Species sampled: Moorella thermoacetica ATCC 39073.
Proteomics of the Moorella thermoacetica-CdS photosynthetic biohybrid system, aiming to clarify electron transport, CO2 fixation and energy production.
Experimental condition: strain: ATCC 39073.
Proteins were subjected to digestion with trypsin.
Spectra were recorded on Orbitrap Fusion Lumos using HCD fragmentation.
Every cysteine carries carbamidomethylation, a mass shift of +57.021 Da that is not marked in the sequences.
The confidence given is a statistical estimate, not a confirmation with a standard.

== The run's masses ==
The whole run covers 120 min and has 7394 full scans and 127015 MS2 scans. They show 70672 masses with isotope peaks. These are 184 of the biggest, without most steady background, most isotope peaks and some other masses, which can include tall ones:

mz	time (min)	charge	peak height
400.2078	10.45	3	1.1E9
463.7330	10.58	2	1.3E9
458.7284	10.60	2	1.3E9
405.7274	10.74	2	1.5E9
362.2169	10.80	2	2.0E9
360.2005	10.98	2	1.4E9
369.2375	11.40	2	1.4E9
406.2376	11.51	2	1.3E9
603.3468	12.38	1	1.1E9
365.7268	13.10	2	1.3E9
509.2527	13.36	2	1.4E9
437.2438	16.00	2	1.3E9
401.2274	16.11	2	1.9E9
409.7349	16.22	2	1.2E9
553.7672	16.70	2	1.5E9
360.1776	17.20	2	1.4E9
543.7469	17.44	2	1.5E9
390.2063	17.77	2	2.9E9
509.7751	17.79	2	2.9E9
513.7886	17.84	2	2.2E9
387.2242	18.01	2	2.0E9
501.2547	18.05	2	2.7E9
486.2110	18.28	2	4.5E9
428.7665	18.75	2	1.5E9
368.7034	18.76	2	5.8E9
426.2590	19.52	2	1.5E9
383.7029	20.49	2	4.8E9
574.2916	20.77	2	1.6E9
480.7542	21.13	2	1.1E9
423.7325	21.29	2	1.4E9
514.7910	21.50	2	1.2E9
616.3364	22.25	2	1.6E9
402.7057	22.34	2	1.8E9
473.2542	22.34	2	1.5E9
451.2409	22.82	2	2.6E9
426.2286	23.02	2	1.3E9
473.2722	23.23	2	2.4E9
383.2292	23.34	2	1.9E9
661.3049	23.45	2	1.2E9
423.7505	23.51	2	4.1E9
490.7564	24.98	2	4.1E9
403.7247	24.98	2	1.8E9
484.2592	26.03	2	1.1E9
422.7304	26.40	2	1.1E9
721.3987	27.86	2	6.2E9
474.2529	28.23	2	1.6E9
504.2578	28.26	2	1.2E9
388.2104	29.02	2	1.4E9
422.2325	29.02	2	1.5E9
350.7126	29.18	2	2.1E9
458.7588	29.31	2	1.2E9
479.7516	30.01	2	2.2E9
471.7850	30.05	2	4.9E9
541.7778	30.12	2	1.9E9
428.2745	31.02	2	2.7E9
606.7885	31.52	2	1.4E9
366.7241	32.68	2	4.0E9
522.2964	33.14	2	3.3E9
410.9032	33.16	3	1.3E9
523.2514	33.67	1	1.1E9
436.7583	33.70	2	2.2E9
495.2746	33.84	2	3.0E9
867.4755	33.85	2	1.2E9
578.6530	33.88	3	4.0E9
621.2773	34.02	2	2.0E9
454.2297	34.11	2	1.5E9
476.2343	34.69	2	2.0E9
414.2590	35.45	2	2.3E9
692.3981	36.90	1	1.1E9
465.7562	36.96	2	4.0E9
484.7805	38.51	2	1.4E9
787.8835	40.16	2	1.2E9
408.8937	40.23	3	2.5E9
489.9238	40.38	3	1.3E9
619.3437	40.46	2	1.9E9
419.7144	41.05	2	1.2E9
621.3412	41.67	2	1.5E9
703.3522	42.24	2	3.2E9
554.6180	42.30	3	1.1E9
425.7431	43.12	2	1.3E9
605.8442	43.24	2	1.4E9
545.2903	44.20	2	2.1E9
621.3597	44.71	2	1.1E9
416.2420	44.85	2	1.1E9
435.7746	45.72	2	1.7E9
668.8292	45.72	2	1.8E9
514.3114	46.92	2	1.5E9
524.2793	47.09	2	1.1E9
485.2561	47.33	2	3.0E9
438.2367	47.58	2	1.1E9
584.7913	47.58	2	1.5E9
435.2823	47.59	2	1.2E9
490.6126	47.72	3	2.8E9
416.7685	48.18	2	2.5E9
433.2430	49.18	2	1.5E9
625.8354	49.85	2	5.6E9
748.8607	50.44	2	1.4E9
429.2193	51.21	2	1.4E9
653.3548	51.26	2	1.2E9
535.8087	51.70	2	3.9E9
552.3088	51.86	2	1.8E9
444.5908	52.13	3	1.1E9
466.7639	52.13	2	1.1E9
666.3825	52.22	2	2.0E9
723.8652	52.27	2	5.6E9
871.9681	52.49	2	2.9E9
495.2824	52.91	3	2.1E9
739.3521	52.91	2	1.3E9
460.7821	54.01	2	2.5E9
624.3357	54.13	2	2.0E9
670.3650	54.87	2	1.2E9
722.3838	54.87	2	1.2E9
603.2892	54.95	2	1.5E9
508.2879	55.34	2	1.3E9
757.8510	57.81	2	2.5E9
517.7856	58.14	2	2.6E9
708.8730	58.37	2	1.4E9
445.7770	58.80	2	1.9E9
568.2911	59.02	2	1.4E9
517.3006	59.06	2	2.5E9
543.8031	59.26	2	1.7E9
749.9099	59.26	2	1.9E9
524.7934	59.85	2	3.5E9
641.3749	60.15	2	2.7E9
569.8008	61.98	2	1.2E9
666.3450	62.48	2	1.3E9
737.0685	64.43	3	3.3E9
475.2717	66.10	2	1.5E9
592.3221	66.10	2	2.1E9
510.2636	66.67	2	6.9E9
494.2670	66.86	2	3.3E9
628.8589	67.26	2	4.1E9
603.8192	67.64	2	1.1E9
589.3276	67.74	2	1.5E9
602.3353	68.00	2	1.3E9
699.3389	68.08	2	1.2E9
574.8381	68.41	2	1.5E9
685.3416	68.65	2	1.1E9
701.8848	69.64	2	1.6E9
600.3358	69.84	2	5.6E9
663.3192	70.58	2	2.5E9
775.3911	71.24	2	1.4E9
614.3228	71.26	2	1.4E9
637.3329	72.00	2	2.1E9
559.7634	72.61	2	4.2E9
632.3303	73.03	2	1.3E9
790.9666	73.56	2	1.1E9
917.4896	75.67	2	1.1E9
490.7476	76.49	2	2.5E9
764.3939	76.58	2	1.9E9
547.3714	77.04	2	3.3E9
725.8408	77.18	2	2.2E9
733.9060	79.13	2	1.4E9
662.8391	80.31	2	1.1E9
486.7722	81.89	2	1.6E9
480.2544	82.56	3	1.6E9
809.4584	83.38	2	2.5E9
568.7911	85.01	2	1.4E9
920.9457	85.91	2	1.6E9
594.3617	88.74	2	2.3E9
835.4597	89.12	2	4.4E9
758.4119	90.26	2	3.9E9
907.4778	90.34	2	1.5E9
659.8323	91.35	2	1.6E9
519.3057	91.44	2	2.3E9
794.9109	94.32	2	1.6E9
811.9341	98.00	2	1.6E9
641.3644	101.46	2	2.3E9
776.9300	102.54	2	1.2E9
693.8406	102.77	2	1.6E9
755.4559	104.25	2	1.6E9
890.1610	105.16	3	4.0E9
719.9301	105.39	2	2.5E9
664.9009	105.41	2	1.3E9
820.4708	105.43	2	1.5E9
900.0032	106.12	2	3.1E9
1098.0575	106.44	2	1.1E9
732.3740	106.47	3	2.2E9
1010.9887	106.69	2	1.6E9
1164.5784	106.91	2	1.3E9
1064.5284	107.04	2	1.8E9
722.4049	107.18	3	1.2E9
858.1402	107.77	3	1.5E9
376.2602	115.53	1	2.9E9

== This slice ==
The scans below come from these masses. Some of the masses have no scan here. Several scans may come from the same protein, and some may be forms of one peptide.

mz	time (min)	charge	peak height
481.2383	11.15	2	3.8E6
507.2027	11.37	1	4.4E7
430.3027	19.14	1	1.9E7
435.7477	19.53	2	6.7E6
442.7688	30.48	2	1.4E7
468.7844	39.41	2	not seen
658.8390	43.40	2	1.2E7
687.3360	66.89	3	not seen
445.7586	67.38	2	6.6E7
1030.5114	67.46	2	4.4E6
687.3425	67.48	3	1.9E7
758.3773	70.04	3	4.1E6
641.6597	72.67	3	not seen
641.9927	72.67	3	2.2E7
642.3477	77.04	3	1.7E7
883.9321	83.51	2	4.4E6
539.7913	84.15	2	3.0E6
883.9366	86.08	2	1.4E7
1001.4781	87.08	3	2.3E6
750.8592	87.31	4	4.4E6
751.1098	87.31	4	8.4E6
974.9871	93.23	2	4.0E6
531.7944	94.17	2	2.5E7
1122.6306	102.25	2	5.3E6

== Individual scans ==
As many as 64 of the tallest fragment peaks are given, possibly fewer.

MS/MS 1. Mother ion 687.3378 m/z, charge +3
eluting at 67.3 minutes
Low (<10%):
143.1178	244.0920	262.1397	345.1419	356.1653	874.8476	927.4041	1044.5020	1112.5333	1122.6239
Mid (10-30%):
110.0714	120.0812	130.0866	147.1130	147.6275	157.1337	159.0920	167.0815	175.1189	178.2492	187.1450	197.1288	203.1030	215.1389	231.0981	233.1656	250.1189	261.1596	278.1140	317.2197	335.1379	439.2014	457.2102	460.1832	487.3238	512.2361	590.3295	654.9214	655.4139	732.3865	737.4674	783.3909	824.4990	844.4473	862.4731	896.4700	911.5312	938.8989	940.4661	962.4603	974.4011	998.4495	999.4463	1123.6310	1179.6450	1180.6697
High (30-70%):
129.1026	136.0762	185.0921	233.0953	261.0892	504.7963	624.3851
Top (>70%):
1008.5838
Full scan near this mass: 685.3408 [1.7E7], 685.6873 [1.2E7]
Suggested sequence: EMLTENYGNPSSLHGLGIK (0.90)
Fragment ions:
| m/z | ion |
|---|---|
| 147.1130 | y1 |
| 317.2197 | y3 |
| 487.3238 | y5 |
| 624.3851 | y6 |
| 737.4674 | y7 |
| 824.4990 | y8 |
| 911.5312 | y9 |
| 1008.5838 | y10 |
| 504.7963 | y10++ |
| 1122.6239 | y11 |
| 1179.6450 | y12 |
| 590.3295 | y12++ |
| 261.0892 | b2 |
| 129.1026 | y1-H2O |
| 130.0866 | y1-NH3 |
| 356.1653 | b3-H2O |
| 457.2102 | b4-H2O |
| 233.0953 | a2 |
| 167.0815 | internal PS-H2O |
| 185.0921 | internal PS |
| 187.1450 | internal LT-CO |
| 197.1288 | internal LT-H2O |
| 203.1030 | internal TE-CO |
| 215.1389 | internal LT |
| 231.0981 | internal TE |
| 244.0920 | internal EN |
| 250.1189 | internal NY-CO |
| 278.1140 | internal NY |
| 335.1379 | internal NYG |
| 345.1419 | internal TEN |
| 110.0714 | imm H |
| 136.0762 | imm Y |
| 1123.6310 | y11 13C |

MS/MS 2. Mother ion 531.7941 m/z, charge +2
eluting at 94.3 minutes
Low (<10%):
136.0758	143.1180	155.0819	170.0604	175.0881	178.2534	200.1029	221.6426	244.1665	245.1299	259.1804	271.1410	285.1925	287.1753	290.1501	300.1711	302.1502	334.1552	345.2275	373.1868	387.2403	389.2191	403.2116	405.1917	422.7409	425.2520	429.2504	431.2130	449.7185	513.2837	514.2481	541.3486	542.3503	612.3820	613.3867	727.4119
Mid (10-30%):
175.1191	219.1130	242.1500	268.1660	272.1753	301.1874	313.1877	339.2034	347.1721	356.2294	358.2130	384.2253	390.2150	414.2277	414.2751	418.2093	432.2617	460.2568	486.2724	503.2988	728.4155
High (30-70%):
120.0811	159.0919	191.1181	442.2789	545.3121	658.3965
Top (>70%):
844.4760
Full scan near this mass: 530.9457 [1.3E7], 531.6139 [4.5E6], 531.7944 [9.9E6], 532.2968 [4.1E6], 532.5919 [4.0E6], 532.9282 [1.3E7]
Suggested sequence: AFWIMIGPK (0.99)
Fragment ions:
| m/z | ion |
|---|---|
| 244.1665 | y2 |
| 301.1874 | y3 |
| 414.2751 | y4 |
| 545.3121 | y5 |
| 658.3965 | y6 |
| 844.4760 | y7 |
| 422.7409 | y7++ |
| 219.1130 | b2 |
| 405.1917 | b3 |
| 414.2277 | y7-NH3++ |
| 191.1181 | a2 |
| 155.0819 | internal GP |
| 245.1299 | internal IM |
| 268.1660 | internal IGP |
| 272.1753 | internal WI-CO |
| 300.1711 | internal WI |
| 334.1552 | internal FW |
| 431.2130 | internal WIM |
| 120.0811 | imm F |
| 159.0919 | imm W |

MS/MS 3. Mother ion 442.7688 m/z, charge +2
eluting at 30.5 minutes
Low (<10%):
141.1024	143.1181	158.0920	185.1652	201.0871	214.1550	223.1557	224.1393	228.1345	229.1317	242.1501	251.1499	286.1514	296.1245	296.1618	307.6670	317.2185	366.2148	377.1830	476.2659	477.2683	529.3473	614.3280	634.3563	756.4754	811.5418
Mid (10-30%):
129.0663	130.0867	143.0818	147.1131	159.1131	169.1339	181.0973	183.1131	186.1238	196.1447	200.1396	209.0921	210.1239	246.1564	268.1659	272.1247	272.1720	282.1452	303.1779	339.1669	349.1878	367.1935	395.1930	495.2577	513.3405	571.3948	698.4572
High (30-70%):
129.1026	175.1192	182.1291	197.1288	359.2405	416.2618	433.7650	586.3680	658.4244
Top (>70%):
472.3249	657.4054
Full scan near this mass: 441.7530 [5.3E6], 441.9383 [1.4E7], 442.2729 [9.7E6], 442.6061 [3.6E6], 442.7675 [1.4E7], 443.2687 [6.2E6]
Suggested sequence: QVAGLIGAR (0.99)
Fragment ions:
| m/z | ion |
|---|---|
| 175.1192 | y1 |
| 246.1564 | y2 |
| 303.1779 | y3 |
| 416.2618 | y4 |
| 529.3473 | y5 |
| 586.3680 | y6 |
| 657.4054 | y7 |
| 756.4754 | y8 |
| 228.1345 | b2 |
| 158.0920 | y1-NH3 |
| 229.1317 | y2-NH3 |
| 286.1514 | y3-NH3 |
| 210.1239 | b2-H2O |
| 282.1452 | b3-NH3 |
| 339.1669 | b4-NH3 |
| 200.1396 | a2 |
| 433.7650 | prec-H2O++ |
| 242.1501 | internal AGL |

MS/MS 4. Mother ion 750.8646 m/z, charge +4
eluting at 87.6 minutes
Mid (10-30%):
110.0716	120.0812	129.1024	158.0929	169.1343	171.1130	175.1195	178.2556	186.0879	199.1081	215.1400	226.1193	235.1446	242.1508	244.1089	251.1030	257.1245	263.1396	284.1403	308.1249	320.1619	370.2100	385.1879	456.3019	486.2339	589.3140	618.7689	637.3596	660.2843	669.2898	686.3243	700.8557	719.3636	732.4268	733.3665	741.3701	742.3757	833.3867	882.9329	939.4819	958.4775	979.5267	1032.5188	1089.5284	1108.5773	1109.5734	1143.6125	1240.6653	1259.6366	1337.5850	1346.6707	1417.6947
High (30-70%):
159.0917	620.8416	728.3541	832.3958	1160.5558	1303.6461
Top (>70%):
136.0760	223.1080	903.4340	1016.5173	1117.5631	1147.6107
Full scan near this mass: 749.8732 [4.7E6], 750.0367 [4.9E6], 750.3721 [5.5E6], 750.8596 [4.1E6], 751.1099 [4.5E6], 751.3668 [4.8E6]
Suggested sequence: EEHIFHDAGAETPQYQPAESFLQSIR (0.60)
Fragment ions:
| m/z | ion |
|---|---|
| 175.1195 | y1 |
| 979.5267 | y8 |
| 1147.6107 | y10 |
| 882.9329 | y15++ |
| 618.7689 | b11++ |
| 1337.5850 | b12 |
| 669.2898 | b12++ |
| 833.3867 | b22+++ |
| 158.0929 | y1-NH3 |
| 660.2843 | b12-H2O++ |
| 110.0716 | imm H |
| 120.0812 | imm F |
| 136.0760 | imm Y |
Likely also present: TPWTLANEEVWR (2+), giving b2 199.1081, b3 385.1879, b4 486.2339, y4 589.3140, y6 832.3958, y7 903.4340, y8 1016.5173, y9 1117.5631, y10 1303.6461

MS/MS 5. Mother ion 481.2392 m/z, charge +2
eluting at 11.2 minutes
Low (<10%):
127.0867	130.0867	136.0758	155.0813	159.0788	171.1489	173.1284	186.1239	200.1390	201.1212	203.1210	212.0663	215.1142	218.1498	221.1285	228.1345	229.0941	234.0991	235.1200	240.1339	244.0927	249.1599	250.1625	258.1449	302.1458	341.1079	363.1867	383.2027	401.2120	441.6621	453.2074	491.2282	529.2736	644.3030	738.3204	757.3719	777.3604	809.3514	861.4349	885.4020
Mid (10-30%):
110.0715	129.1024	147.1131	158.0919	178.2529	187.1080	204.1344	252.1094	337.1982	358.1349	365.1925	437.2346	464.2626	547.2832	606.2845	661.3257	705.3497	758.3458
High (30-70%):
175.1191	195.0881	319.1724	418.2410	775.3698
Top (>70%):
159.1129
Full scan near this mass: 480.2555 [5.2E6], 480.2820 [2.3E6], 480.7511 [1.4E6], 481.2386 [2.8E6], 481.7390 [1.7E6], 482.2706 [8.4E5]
Suggested sequence: SVNNEVGSR (0.99)
Fragment ions:
| m/z | ion |
|---|---|
| 175.1191 | y1 |
| 319.1724 | y3 |
| 418.2410 | y4 |
| 547.2832 | y5 |
| 661.3257 | y6 |
| 775.3698 | y7 |
| 187.1080 | b2 |
| 158.0919 | y1-NH3 |
| 302.1458 | y3-NH3 |
| 401.2120 | y4-NH3 |
| 529.2736 | y5-H2O |
| 644.3030 | y6-NH3 |
| 758.3458 | y7-NH3 |
| 159.1129 | a2 |
| 229.0941 | internal NN |
| 244.0927 | internal NE |
| 358.1349 | internal NNE |

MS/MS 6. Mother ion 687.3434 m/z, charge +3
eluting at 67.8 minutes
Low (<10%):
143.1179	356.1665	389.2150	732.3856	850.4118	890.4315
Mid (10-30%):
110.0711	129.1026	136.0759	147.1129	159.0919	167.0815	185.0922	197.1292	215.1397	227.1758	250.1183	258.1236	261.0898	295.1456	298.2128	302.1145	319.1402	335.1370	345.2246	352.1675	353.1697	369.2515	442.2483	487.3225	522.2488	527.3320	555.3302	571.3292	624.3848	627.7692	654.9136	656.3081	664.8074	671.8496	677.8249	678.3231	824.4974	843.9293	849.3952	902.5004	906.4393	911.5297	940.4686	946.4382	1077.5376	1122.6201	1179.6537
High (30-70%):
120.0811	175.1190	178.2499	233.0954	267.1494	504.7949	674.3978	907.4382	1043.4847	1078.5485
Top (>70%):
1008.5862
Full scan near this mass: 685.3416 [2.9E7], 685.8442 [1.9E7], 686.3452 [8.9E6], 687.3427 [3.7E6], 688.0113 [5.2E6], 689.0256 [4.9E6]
Same precursor as scan 1. The peaks in common include that scan's y5, y6, y8, y9, y10, y10++, y11 and y12.
Suggested sequence: EMLTENYGNPSSLHGLGIK (0.99)
Fragment ions:
| m/z | ion |
|---|---|
| 147.1129 | y1 |
| 487.3225 | y5 |
| 624.3848 | y6 |
| 824.4974 | y8 |
| 911.5297 | y9 |
| 1008.5862 | y10 |
| 504.7949 | y10++ |
| 1122.6201 | y11 |
| 1179.6537 | y12 |
| 671.8496 | y13++ |
| 843.9293 | y16++ |
| 261.0898 | b2 |
| 129.1026 | y1-H2O |
| 356.1665 | b3-H2O |
| 233.0954 | a2 |
| 335.1370 | internal NYG |
| 110.0711 | imm H |
| 136.0759 | imm Y |

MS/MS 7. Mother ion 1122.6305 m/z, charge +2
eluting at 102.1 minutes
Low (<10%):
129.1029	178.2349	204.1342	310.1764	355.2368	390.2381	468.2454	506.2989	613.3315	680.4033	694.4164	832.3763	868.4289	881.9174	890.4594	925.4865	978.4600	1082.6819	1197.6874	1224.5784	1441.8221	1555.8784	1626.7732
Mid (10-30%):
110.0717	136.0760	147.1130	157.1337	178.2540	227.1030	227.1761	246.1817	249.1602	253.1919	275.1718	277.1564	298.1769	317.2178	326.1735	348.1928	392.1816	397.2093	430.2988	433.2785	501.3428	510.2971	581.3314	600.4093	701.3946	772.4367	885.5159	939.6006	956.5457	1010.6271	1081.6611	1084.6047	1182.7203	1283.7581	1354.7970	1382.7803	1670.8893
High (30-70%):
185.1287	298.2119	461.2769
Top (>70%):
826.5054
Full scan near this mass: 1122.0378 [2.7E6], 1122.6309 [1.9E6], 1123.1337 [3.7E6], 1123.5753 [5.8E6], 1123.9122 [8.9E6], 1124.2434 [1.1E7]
Suggested sequence: AIIYLDNSATTAALPEVAIAVK (0.99)
Fragment ions:
| m/z | ion |
|---|---|
| 147.1130 | y1 |
| 246.1817 | y2 |
| 317.2178 | y3 |
| 430.2988 | y4 |
| 501.3428 | y5 |
| 600.4093 | y6 |
| 826.5054 | y8 |
| 939.6006 | y9 |
| 1010.6271 | y10 |
| 1081.6611 | y11 |
| 1182.7203 | y12 |
| 1283.7581 | y13 |
| 1354.7970 | y14 |
| 1441.8221 | y15 |
| 1555.8784 | y16 |
| 1670.8893 | y17 |
| 185.1287 | b2 |
| 298.2119 | b3 |
| 461.2769 | b4 |
| 890.4594 | b8 |
| 129.1029 | y1-H2O |
| 157.1337 | a2 |
| 433.2785 | a4 |
| 227.1030 | internal PE |
| 227.1761 | internal II |
| 249.1602 | internal IY-CO |
| 277.1564 | internal IY |
| 326.1735 | internal PEV |
| 355.2368 | internal VAIA |
| 390.2381 | internal IIY |
| 392.1816 | internal YLD |
| 397.2093 | internal PEVA |
| 581.3314 | internal PEVAIA |
| 136.0760 | imm Y |

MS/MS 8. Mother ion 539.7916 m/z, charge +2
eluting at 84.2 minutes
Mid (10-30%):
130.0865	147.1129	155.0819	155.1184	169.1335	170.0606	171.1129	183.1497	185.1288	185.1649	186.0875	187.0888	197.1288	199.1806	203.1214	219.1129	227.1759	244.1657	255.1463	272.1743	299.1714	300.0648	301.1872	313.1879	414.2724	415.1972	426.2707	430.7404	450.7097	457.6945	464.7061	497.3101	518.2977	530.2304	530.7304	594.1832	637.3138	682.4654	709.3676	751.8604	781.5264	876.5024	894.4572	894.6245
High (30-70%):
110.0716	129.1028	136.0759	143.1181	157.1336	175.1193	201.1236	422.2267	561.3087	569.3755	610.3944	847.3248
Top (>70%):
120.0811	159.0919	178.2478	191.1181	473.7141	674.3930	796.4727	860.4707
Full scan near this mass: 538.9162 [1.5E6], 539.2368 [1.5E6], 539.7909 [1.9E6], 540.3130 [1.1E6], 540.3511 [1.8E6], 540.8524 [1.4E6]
Compared with scan 2, the neutral mass is about 16.00 Da heavier. Shared peaks include that scan's b2, y2, y3 and y4. Shifted by that mass, divided by the ion's charge: that scan's y5 to 561.3087, y6 to 674.3930, y7 to 860.4707, y7++ to 430.7404.
Suggested sequence: AFWIM(ox)IGPK (0.99)
Fragment ions:
| m/z | ion |
|---|---|
| 147.1129 | y1 |
| 244.1657 | y2 |
| 301.1872 | y3 |
| 414.2724 | y4 |
| 561.3087 | y5 |
| 674.3930 | y6 |
| 860.4707 | y7 |
| 430.7404 | y7++ |
| 219.1129 | b2 |
| 129.1028 | y1-H2O |
| 130.0865 | y1-NH3 |
| 497.3101 | y5-CH4SO |
| 610.3944 | y6-CH4SO |
| 796.4727 | y7-CH4SO |
| 422.2267 | y7-NH3++ |
| 191.1181 | a2 |
| 120.0811 | imm F |
| 159.0919 | imm W |
Likely also present: GQLVIPALLR (2+), giving y1 175.1193, b2 186.0875, b3 299.1714, y5 569.3755, y6 682.4654, y7 781.5264

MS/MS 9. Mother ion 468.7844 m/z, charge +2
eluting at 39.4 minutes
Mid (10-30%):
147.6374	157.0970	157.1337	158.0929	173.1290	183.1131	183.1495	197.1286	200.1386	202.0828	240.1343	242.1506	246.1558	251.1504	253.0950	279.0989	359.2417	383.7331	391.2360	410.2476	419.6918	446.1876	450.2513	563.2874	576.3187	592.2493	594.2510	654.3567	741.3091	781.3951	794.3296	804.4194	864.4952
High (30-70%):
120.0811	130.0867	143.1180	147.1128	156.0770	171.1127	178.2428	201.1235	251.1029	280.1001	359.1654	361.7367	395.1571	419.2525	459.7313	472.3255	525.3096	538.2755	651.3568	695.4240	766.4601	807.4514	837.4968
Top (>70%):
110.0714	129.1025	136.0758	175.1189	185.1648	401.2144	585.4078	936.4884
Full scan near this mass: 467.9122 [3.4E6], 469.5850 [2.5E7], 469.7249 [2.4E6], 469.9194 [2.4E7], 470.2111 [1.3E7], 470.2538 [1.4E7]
Suggested sequence: VDHLLALR (0.99)
Fragment ions:
| m/z | ion |
|---|---|
| 175.1189 | y1 |
| 359.2417 | y3 |
| 472.3255 | y4 |
| 585.4078 | y5 |
| 361.7367 | y6++ |
| 837.4968 | y7 |
| 419.2525 | y7++ |
| 158.0929 | y1-NH3 |
| 410.2476 | y7-H2O++ |
| 110.0714 | imm H |

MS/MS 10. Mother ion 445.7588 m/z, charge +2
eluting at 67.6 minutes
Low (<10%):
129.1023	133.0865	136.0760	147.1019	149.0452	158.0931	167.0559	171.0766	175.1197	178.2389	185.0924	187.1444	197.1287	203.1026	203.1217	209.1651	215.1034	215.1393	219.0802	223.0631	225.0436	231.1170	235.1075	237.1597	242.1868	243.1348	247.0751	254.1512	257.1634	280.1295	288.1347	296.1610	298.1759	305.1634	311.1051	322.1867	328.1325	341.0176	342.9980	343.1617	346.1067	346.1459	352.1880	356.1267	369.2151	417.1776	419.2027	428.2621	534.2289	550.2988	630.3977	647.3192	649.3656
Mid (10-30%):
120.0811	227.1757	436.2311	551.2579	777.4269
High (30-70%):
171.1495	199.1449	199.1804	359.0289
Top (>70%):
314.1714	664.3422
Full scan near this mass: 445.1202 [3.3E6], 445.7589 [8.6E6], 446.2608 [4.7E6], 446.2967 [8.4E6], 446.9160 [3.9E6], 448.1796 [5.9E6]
Suggested sequence: LLLDNFR (0.99)
Fragment ions:
| m/z | ion |
|---|---|
| 175.1197 | y1 |
| 322.1867 | y2 |
| 436.2311 | y3 |
| 551.2579 | y4 |
| 664.3422 | y5 |
| 777.4269 | y6 |
| 227.1757 | b2 |
| 158.0931 | y1-NH3 |
| 305.1634 | y2-NH3 |
| 419.2027 | y3-NH3 |
| 534.2289 | y4-NH3 |
| 647.3192 | y5-NH3 |
| 209.1651 | b2-H2O |
| 199.1804 | a2 |
| 343.1617 | internal LDN |
| 120.0811 | imm F |

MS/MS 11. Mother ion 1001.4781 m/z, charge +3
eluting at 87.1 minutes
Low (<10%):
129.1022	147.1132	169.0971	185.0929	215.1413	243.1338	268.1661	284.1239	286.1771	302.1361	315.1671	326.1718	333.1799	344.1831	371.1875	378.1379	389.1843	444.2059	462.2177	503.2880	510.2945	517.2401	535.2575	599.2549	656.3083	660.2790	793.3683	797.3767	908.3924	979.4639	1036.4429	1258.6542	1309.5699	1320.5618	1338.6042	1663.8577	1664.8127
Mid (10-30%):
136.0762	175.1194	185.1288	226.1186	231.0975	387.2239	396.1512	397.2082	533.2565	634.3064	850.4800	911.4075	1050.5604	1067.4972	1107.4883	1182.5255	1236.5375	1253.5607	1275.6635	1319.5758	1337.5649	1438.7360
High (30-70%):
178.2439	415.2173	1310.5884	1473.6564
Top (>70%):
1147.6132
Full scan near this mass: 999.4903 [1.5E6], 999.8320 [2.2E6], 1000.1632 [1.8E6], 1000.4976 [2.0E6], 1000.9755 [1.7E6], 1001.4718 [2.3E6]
Suggested sequence: EEHIFHDAGAETPQYQPAESFLQSIR via the M+2 peak (0.99)
Fragment ions:
| m/z | ion |
|---|---|
| 175.1194 | y1 |
| 503.2880 | y4 |
| 850.4800 | y7 |
| 1050.5604 | y9 |
| 1147.6132 | y10 |
| 1275.6635 | y11 |
| 1438.7360 | y12 |
| 1663.8577 | y14 |
| 396.1512 | b3 |
| 656.3083 | b5 |
| 793.3683 | b6 |
| 908.3924 | b7 |
| 1036.4429 | b9 |
| 1107.4883 | b10 |
| 1236.5375 | b11 |
| 1337.5649 | b12 |
| 1258.6542 | y11-NH3 |
| 378.1379 | b3-H2O |
| 1319.5758 | b12-H2O |
| 660.2790 | b12-H2O++ |
| 231.0975 | a2 |
| 284.1239 | internal AET-H2O |
| 302.1361 | internal AET |
| 389.1843 | internal PQY |
| 517.2401 | internal PQYQ |
| 136.0762 | imm Y |

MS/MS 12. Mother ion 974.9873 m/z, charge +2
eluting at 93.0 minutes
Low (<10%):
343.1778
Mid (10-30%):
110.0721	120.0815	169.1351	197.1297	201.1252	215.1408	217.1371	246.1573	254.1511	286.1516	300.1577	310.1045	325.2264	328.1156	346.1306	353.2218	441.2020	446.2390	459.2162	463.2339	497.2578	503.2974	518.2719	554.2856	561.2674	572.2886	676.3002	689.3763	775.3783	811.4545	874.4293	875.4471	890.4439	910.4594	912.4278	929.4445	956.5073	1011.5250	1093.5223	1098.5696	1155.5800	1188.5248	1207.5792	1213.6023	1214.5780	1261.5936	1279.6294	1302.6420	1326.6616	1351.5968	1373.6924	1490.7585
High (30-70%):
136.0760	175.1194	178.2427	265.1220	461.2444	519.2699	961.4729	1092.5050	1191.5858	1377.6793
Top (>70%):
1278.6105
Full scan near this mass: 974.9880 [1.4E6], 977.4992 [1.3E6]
Suggested sequence: EDTILVSVMSVNNEVGSR (0.99)
Fragment ions:
| m/z | ion |
|---|---|
| 175.1194 | y1 |
| 775.3783 | y7 |
| 874.4293 | y8 |
| 961.4729 | y9 |
| 1092.5050 | y10 |
| 1191.5858 | y11 |
| 1278.6105 | y12 |
| 1377.6793 | y13 |
| 1490.7585 | y14 |
| 910.4594 | y17++ |
| 346.1306 | b3 |
| 459.2162 | b4 |
| 572.2886 | b5 |
| 1261.5936 | y12-NH3 |
| 328.1156 | b3-H2O |
| 441.2020 | b4-H2O |
| 554.2856 | b5-H2O |

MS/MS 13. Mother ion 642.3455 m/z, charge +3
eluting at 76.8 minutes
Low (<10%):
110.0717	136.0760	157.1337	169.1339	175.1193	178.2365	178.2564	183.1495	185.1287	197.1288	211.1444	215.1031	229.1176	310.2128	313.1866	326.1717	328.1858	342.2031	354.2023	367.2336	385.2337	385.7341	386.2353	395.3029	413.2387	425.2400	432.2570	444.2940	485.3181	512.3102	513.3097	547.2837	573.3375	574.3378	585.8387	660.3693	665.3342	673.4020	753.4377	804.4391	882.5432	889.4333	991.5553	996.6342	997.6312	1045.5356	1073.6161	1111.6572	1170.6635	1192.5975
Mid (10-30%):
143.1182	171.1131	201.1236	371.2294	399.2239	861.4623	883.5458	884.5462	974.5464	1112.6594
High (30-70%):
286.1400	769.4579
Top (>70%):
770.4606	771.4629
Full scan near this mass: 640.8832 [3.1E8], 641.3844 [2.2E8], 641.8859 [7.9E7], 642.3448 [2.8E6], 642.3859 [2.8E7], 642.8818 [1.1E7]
Suggested sequence: LAQVALHFGVNDLDGTVR (0.90)
Fragment ions:
| m/z | ion |
|---|---|
| 175.1193 | y1 |
| 432.2570 | y4 |
| 547.2837 | y5 |
| 660.3693 | y6 |
| 889.4333 | y8 |
| 1045.5356 | y10 |
| 1192.5975 | y11 |
| 665.3342 | y12++ |
| 185.1287 | b2 |
| 313.1866 | b3 |
| 157.1337 | a2 |
| 110.0717 | imm H |
Likely also present: AVDIIPVEVVAR (2+), giving b2 171.1131, b3 286.1400, b4 399.2239, y4 444.2940, b5 512.3102, y5 573.3375, y7 769.4579, y8 882.5432

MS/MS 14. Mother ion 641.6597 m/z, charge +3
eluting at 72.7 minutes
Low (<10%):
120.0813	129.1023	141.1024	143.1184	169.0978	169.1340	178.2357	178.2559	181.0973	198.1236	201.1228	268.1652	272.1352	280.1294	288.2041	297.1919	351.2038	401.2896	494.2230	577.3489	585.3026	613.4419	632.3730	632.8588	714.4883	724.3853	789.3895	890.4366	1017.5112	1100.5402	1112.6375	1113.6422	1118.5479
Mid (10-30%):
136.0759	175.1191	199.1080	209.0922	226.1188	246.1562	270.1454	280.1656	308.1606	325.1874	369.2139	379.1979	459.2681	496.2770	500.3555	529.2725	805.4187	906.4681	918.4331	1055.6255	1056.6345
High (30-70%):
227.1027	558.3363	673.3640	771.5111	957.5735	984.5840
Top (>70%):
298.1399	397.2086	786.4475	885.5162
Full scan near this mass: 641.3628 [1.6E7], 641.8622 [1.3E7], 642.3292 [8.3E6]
Suggested sequence: RLEADGFEVTYLPADAR (0.90)
Fragment ions:
| m/z | ion |
|---|---|
| 175.1191 | y1 |
| 246.1562 | y2 |
| 181.0973 | y3++ |
| 529.2725 | y5 |
| 805.4187 | y7 |
| 906.4681 | y8 |
| 585.3026 | b5 |
| 789.3895 | b7 |
| 918.4331 | b8 |
| 1118.5479 | b10 |
| 1100.5402 | b10-H2O |
| 890.4366 | a8 |
| 120.0813 | imm F |
| 136.0759 | imm Y |

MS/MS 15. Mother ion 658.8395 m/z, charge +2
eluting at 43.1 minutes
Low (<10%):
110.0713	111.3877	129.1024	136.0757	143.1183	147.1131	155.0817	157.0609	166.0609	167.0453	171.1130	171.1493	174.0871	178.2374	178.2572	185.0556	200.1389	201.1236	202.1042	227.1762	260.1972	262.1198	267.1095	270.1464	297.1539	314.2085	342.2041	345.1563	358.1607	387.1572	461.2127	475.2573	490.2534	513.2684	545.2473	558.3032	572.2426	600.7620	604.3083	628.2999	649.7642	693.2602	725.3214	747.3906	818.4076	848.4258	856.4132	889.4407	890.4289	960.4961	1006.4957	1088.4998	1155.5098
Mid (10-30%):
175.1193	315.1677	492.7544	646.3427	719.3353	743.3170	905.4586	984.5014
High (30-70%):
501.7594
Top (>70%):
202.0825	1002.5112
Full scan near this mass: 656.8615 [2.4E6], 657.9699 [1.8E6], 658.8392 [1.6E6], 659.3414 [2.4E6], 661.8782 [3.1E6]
Suggested sequence: SNLPGTTGVDDLK (0.99)
Fragment ions:
| m/z | ion |
|---|---|
| 147.1131 | y1 |
| 260.1972 | y2 |
| 490.2534 | y4 |
| 646.3427 | y6 |
| 747.3906 | y7 |
| 905.4586 | y9 |
| 1002.5112 | y10 |
| 501.7594 | y10++ |
| 558.3032 | y11++ |
| 202.0825 | b2 |
| 315.1677 | b3 |
| 129.1024 | y1-H2O |
| 984.5014 | y10-H2O |
| 492.7544 | y10-H2O++ |
| 185.0556 | b2-NH3 |
| 297.1539 | b3-H2O |
| 174.0871 | a2 |
| 155.0817 | internal PG |
| 513.2684 | internal PGTTGV |

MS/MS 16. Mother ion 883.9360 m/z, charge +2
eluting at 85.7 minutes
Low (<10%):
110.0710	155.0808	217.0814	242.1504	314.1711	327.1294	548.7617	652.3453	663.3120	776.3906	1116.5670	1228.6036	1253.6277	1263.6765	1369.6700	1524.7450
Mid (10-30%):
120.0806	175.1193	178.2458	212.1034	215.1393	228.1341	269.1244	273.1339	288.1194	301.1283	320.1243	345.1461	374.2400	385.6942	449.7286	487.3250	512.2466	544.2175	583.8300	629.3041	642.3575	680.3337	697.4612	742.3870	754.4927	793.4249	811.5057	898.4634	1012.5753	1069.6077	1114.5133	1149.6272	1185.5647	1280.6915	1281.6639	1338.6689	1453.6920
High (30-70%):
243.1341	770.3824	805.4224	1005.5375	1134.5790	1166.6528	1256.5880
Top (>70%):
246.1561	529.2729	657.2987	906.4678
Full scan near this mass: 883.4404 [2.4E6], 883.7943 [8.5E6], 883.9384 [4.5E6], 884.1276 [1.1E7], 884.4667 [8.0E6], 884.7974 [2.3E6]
Compared with scan 14, the neutral mass is about 156.10 Da lighter. Shared peaks include that scan's y1, y2, y5, y7 and y8.
Suggested sequence: LEADGFEVTYLPADAR (0.99)
Fragment ions:
| m/z | ion |
|---|---|
| 175.1193 | y1 |
| 246.1561 | y2 |
| 529.2729 | y5 |
| 642.3575 | y6 |
| 805.4224 | y7 |
| 906.4678 | y8 |
| 1005.5375 | y9 |
| 1134.5790 | y10 |
| 1338.6689 | y12 |
| 1453.6920 | y13 |
| 1524.7450 | y14 |
| 243.1341 | b2 |
| 314.1711 | b3 |
| 512.2466 | y5-NH3 |
| 1116.5670 | y10-H2O |
| 215.1393 | a2 |
| 320.1243 | internal DGF |
| 120.0806 | imm F |
Likely also present: HYENLLQTDAAINPGNSGGPLLNLK (3+), giving b2 301.1283, y3 374.2400, y4 487.3250, b4 544.2175, b5 657.2987, y6 697.4612, b6 770.3824, y8 811.5057, y10 1012.5753, y11 1069.6077, b9 1114.5133, y12 1166.6528, b11 1256.5880, y13 1280.6915, b12 1369.6700

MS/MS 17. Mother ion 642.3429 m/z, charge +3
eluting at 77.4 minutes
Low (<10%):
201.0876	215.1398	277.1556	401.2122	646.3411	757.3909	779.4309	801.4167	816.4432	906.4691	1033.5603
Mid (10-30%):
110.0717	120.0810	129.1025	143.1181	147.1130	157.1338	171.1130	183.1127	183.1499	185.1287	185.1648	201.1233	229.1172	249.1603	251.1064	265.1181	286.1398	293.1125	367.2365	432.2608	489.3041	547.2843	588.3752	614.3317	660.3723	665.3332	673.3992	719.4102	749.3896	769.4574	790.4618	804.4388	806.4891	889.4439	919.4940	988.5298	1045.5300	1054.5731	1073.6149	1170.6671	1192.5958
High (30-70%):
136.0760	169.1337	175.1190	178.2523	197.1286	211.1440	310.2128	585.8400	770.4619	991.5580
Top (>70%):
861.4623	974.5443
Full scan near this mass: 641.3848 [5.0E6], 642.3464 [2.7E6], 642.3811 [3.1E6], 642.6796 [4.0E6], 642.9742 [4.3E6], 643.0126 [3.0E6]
The same precursor as scan 13. Shared peaks include scan 13's y1, y4, y5, y6, y8, y10, y11 and y12++.
Suggested sequence: LAQVALHFGVNDLDGTVR (0.90)
Fragment ions:
| m/z | ion |
|---|---|
| 175.1190 | y1 |
| 432.2608 | y4 |
| 547.2843 | y5 |
| 660.3723 | y6 |
| 889.4439 | y8 |
| 1045.5300 | y10 |
| 1192.5958 | y11 |
| 665.3332 | y12++ |
| 757.3909 | y14++ |
| 906.4691 | y17++ |
| 185.1287 | b2 |
| 157.1338 | a2 |
| 110.0717 | imm H |
| 120.0810 | imm F |
Likely also present: IPVIGMGGIVTAR (2+), giving b2 211.1440, b3 310.2128, y7 673.3992, y8 804.4388, y9 861.4623, y10 974.5443, y11 1073.6149, y12 1170.6671

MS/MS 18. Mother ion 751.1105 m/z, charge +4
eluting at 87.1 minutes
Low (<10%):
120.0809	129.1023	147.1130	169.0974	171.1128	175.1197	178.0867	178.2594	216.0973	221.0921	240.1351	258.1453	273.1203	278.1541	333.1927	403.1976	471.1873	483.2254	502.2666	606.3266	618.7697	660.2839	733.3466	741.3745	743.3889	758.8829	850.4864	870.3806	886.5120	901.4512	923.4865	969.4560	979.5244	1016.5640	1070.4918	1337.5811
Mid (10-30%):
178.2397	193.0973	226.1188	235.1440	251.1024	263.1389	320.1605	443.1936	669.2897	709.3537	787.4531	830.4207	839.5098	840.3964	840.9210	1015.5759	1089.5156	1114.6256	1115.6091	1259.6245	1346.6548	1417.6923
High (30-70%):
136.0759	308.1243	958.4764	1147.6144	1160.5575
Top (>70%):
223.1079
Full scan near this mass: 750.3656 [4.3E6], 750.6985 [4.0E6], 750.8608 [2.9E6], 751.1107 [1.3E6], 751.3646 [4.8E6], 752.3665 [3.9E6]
Suggested sequence: EEHIFHDAGAETPQYQPAESFLQSIR via the M+1 peak (0.60)
Fragment ions:
| m/z | ion |
|---|---|
| 175.1197 | y1 |
| 850.4864 | y7 |
| 979.5244 | y8 |
| 1147.6144 | y10 |
| 618.7697 | b11++ |
| 1337.5811 | b12 |
| 669.2897 | b12++ |
| 660.2839 | b12-H2O++ |
| 120.0809 | imm F |
| 136.0759 | imm Y |

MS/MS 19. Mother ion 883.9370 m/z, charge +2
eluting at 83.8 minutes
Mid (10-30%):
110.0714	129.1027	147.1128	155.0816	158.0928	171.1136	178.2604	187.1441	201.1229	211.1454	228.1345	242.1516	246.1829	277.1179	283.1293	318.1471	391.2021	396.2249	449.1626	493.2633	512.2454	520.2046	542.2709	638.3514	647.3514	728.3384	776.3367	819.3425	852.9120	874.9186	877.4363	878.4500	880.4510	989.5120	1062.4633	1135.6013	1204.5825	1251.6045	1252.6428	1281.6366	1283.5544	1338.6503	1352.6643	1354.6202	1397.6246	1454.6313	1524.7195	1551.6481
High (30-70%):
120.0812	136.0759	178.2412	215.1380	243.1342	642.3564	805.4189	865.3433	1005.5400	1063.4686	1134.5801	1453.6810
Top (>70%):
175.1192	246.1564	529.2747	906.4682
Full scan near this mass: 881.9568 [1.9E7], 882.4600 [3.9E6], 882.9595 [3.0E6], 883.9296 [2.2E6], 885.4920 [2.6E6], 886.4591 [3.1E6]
Same precursor as scan 16, but 2 min earlier. Shared peaks include scan 16's y5, y6, y7, y8, y9, y10, y13 and y14.
Suggested sequence: LEADGFEVTYLPADAR (0.99)
Fragment ions:
| m/z | ion |
|---|---|
| 175.1192 | y1 |
| 246.1564 | y2 |
| 529.2747 | y5 |
| 642.3564 | y6 |
| 805.4189 | y7 |
| 906.4682 | y8 |
| 1005.5400 | y9 |
| 1134.5801 | y10 |
| 1281.6366 | y11 |
| 1453.6810 | y13 |
| 1524.7195 | y14 |
| 243.1342 | b2 |
| 158.0928 | y1-NH3 |
| 512.2454 | y5-NH3 |
| 215.1380 | a2 |
| 874.9186 | prec-H2O++ |
| 201.1229 | internal VT |
| 211.1454 | internal LP |
| 277.1179 | internal FE |
| 120.0812 | imm F |
| 136.0759 | imm Y |

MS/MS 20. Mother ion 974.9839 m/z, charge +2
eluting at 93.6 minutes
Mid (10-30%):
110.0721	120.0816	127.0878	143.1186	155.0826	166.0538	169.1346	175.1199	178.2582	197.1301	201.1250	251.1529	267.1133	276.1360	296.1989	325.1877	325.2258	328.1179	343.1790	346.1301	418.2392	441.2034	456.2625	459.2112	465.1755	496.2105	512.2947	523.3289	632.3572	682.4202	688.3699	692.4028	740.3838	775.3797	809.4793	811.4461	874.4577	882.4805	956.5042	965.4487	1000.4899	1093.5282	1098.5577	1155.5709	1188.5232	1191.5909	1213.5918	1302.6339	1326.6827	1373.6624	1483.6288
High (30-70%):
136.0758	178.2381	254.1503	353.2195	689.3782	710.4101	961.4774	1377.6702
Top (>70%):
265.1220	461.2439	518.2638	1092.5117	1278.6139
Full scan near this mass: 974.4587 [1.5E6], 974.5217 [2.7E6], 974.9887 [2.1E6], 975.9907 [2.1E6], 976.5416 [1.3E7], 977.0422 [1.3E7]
Same precursor as scan 12. Recurring here: scan 12's b4, y1, y7, y9, y10, y11, y12 and y13.
Suggested sequence: EDTILVSVMSVNNEVGSR (0.99)
Fragment ions:
| m/z | ion |
|---|---|
| 175.1199 | y1 |
| 418.2392 | y4 |
| 775.3797 | y7 |
| 874.4577 | y8 |
| 961.4774 | y9 |
| 1092.5117 | y10 |
| 1191.5909 | y11 |
| 1278.6139 | y12 |
| 1377.6702 | y13 |
| 346.1301 | b3 |
| 459.2112 | b4 |
| 328.1179 | b3-H2O |
| 441.2034 | b4-H2O |
| 740.3838 | b7-H2O |

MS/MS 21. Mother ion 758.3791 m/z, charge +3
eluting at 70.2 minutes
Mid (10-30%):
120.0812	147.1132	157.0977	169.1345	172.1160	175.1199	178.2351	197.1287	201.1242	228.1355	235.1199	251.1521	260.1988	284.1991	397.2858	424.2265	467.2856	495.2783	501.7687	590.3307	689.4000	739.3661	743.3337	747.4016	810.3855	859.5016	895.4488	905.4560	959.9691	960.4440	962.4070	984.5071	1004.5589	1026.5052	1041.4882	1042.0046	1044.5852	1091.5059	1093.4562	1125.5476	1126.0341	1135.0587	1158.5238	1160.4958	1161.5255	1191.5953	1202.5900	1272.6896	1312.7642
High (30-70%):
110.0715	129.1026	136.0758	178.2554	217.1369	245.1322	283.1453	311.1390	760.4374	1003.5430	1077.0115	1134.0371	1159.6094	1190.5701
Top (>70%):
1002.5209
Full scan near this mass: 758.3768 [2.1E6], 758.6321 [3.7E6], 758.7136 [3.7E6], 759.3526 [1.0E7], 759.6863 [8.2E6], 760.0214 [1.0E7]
Against scan 15, this peptide measures about 956.45 Da heavier. The peaks in common include scan 15's y1, y2, y7, y9, y10 and y10++. Shifted by that mass: scan 15's b2 to 1158.5238 (b11 here).
Suggested sequence: AFHPANTAFSNLPGTTGVDDLK (0.90)
Fragment ions:
| m/z | ion |
|---|---|
| 147.1132 | y1 |
| 260.1988 | y2 |
| 747.4016 | y7 |
| 905.4560 | y9 |
| 1002.5209 | y10 |
| 501.7687 | y10++ |
| 739.3661 | b7 |
| 810.3855 | b8 |
| 1158.5238 | b11 |
| 129.1026 | y1-H2O |
| 984.5071 | y10-H2O |
| 311.1390 | b6-NH3++ |
| 1026.5052 | b10-H2O |
| 110.0715 | imm H |
| 120.0812 | imm F |

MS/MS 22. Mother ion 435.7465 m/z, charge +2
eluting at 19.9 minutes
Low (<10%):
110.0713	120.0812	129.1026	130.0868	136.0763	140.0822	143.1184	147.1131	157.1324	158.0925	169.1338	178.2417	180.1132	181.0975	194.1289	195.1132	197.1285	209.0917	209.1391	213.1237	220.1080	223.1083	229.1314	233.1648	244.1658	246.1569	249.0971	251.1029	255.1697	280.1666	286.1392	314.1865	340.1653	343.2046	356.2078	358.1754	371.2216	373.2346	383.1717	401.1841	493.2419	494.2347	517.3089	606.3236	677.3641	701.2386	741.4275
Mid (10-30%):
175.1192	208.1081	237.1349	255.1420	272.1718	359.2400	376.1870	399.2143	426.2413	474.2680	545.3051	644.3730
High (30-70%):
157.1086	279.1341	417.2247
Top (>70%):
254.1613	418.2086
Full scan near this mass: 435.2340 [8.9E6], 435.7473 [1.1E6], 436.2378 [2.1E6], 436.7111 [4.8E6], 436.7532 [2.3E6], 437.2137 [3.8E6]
Suggested sequence: QPVADIAR via the M+1 peak (0.99)
Fragment ions:
| m/z | ion |
|---|---|
| 175.1192 | y1 |
| 246.1569 | y2 |
| 359.2400 | y3 |
| 474.2680 | y4 |
| 545.3051 | y5 |
| 644.3730 | y6 |
| 741.4275 | y7 |
| 157.1086 | y1-H2O |
| 158.0925 | y1-NH3 |
| 229.1314 | y2-NH3 |
| 208.1081 | b2-H2O |
| 209.0917 | b2-NH3 |
| 493.2419 | b5-H2O |
| 606.3236 | b6-H2O |
| 677.3641 | b7-H2O |
| 426.2413 | prec-H2O++ |
| 286.1392 | internal VAD |

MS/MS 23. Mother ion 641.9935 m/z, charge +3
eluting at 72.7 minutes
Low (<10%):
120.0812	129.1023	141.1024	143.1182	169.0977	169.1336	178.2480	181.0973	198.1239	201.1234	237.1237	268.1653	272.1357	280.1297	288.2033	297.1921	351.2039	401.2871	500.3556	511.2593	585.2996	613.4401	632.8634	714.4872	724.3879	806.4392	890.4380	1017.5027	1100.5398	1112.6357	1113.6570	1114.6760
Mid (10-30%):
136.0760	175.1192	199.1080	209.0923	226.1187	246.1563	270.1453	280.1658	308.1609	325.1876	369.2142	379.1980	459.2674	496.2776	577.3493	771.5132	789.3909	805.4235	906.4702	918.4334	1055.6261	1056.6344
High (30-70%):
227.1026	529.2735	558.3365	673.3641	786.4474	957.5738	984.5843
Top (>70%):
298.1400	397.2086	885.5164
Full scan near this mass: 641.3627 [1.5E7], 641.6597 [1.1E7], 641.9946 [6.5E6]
Suggested sequence: RLEADGFEVTYLPADAR via the M+1 peak (0.99)
Fragment ions:
| m/z | ion |
|---|---|
| 175.1192 | y1 |
| 246.1563 | y2 |
| 181.0973 | y3++ |
| 529.2735 | y5 |
| 805.4235 | y7 |
| 906.4702 | y8 |
| 585.2996 | b5 |
| 789.3909 | b7 |
| 918.4334 | b8 |
| 1017.5027 | b9 |
| 511.2593 | y5-H2O |
| 1100.5398 | b10-H2O |
| 890.4380 | a8 |
| 120.0812 | imm F |
| 136.0760 | imm Y |

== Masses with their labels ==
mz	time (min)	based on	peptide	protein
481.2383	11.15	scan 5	SVNNEVGSR	Aminotransferase, class V (Q2RM05)
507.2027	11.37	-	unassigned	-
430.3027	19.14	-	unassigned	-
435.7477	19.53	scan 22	QPVADIAR via the M+1 peak	Aminotransferase, class V (Q2RM05)
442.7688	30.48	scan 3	QVAGLIGAR	Aminotransferase, class V (Q2RM05)
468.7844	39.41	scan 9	VDHLLALR	mqnE
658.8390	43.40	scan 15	SNLPGTTGVDDLK	mqnE
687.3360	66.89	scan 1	EMLTENYGNPSSLHGLGIK	Aminotransferase, class V (Q2RM05)
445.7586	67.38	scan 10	LLLDNFR	mqnE
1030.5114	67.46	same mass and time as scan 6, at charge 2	EMLTENYGNPSSLHGLGIK	Aminotransferase, class V (Q2RM05)
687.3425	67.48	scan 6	EMLTENYGNPSSLHGLGIK	Aminotransferase, class V (Q2RM05)
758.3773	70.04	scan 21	AFHPANTAFSNLPGTTGVDDLK	mqnE
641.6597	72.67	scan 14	RLEADGFEVTYLPADAR	Aminotransferase, class V (Q2RM05)
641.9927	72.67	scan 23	RLEADGFEVTYLPADAR via the M+1 peak	Aminotransferase, class V (Q2RM05)
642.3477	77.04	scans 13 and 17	LAQVALHFGVNDLDGTVR	mqnE
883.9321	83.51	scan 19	LEADGFEVTYLPADAR	Aminotransferase, class V (Q2RM05)
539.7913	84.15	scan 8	AFWIM(ox)IGPK	mqnE
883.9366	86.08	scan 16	LEADGFEVTYLPADAR	Aminotransferase, class V (Q2RM05)
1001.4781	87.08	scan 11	EEHIFHDAGAETPQYQPAESFLQSIR via the M+2 peak	mqnE
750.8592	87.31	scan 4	EEHIFHDAGAETPQYQPAESFLQSIR (uncertain)	mqnE, if the peptide is right
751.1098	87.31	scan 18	EEHIFHDAGAETPQYQPAESFLQSIR via the M+1 peak (uncertain)	mqnE, if the peptide is right
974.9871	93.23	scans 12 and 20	EDTILVSVMSVNNEVGSR	Aminotransferase, class V (Q2RM05)
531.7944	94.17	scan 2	AFWIMIGPK	mqnE
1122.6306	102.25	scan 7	AIIYLDNSATTAALPEVAIAVK	Aminotransferase, class V (Q2RM05)

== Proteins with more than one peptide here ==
- Scans 1, 3, 5, 6, 7, 12, 14, 16, 19, 20, 22 and 23: 8 peptides of Aminotransferase, class V (Moth_0199, Q2RM05). These scans cover residues 2-42, 53-61, 109-125 and 139-164 of its 382 residues.
- Scans 2, 8, 9, 10, 11, 13, 15, 17 and 21: 7 peptides of Aminodeoxyfutalosine synthase (mqnE, Q2RHE3). These scans cover residues 240-247, 263-284, 291-297 and 301-353 of its 373 residues. Scans 4 and 18 may belong here too.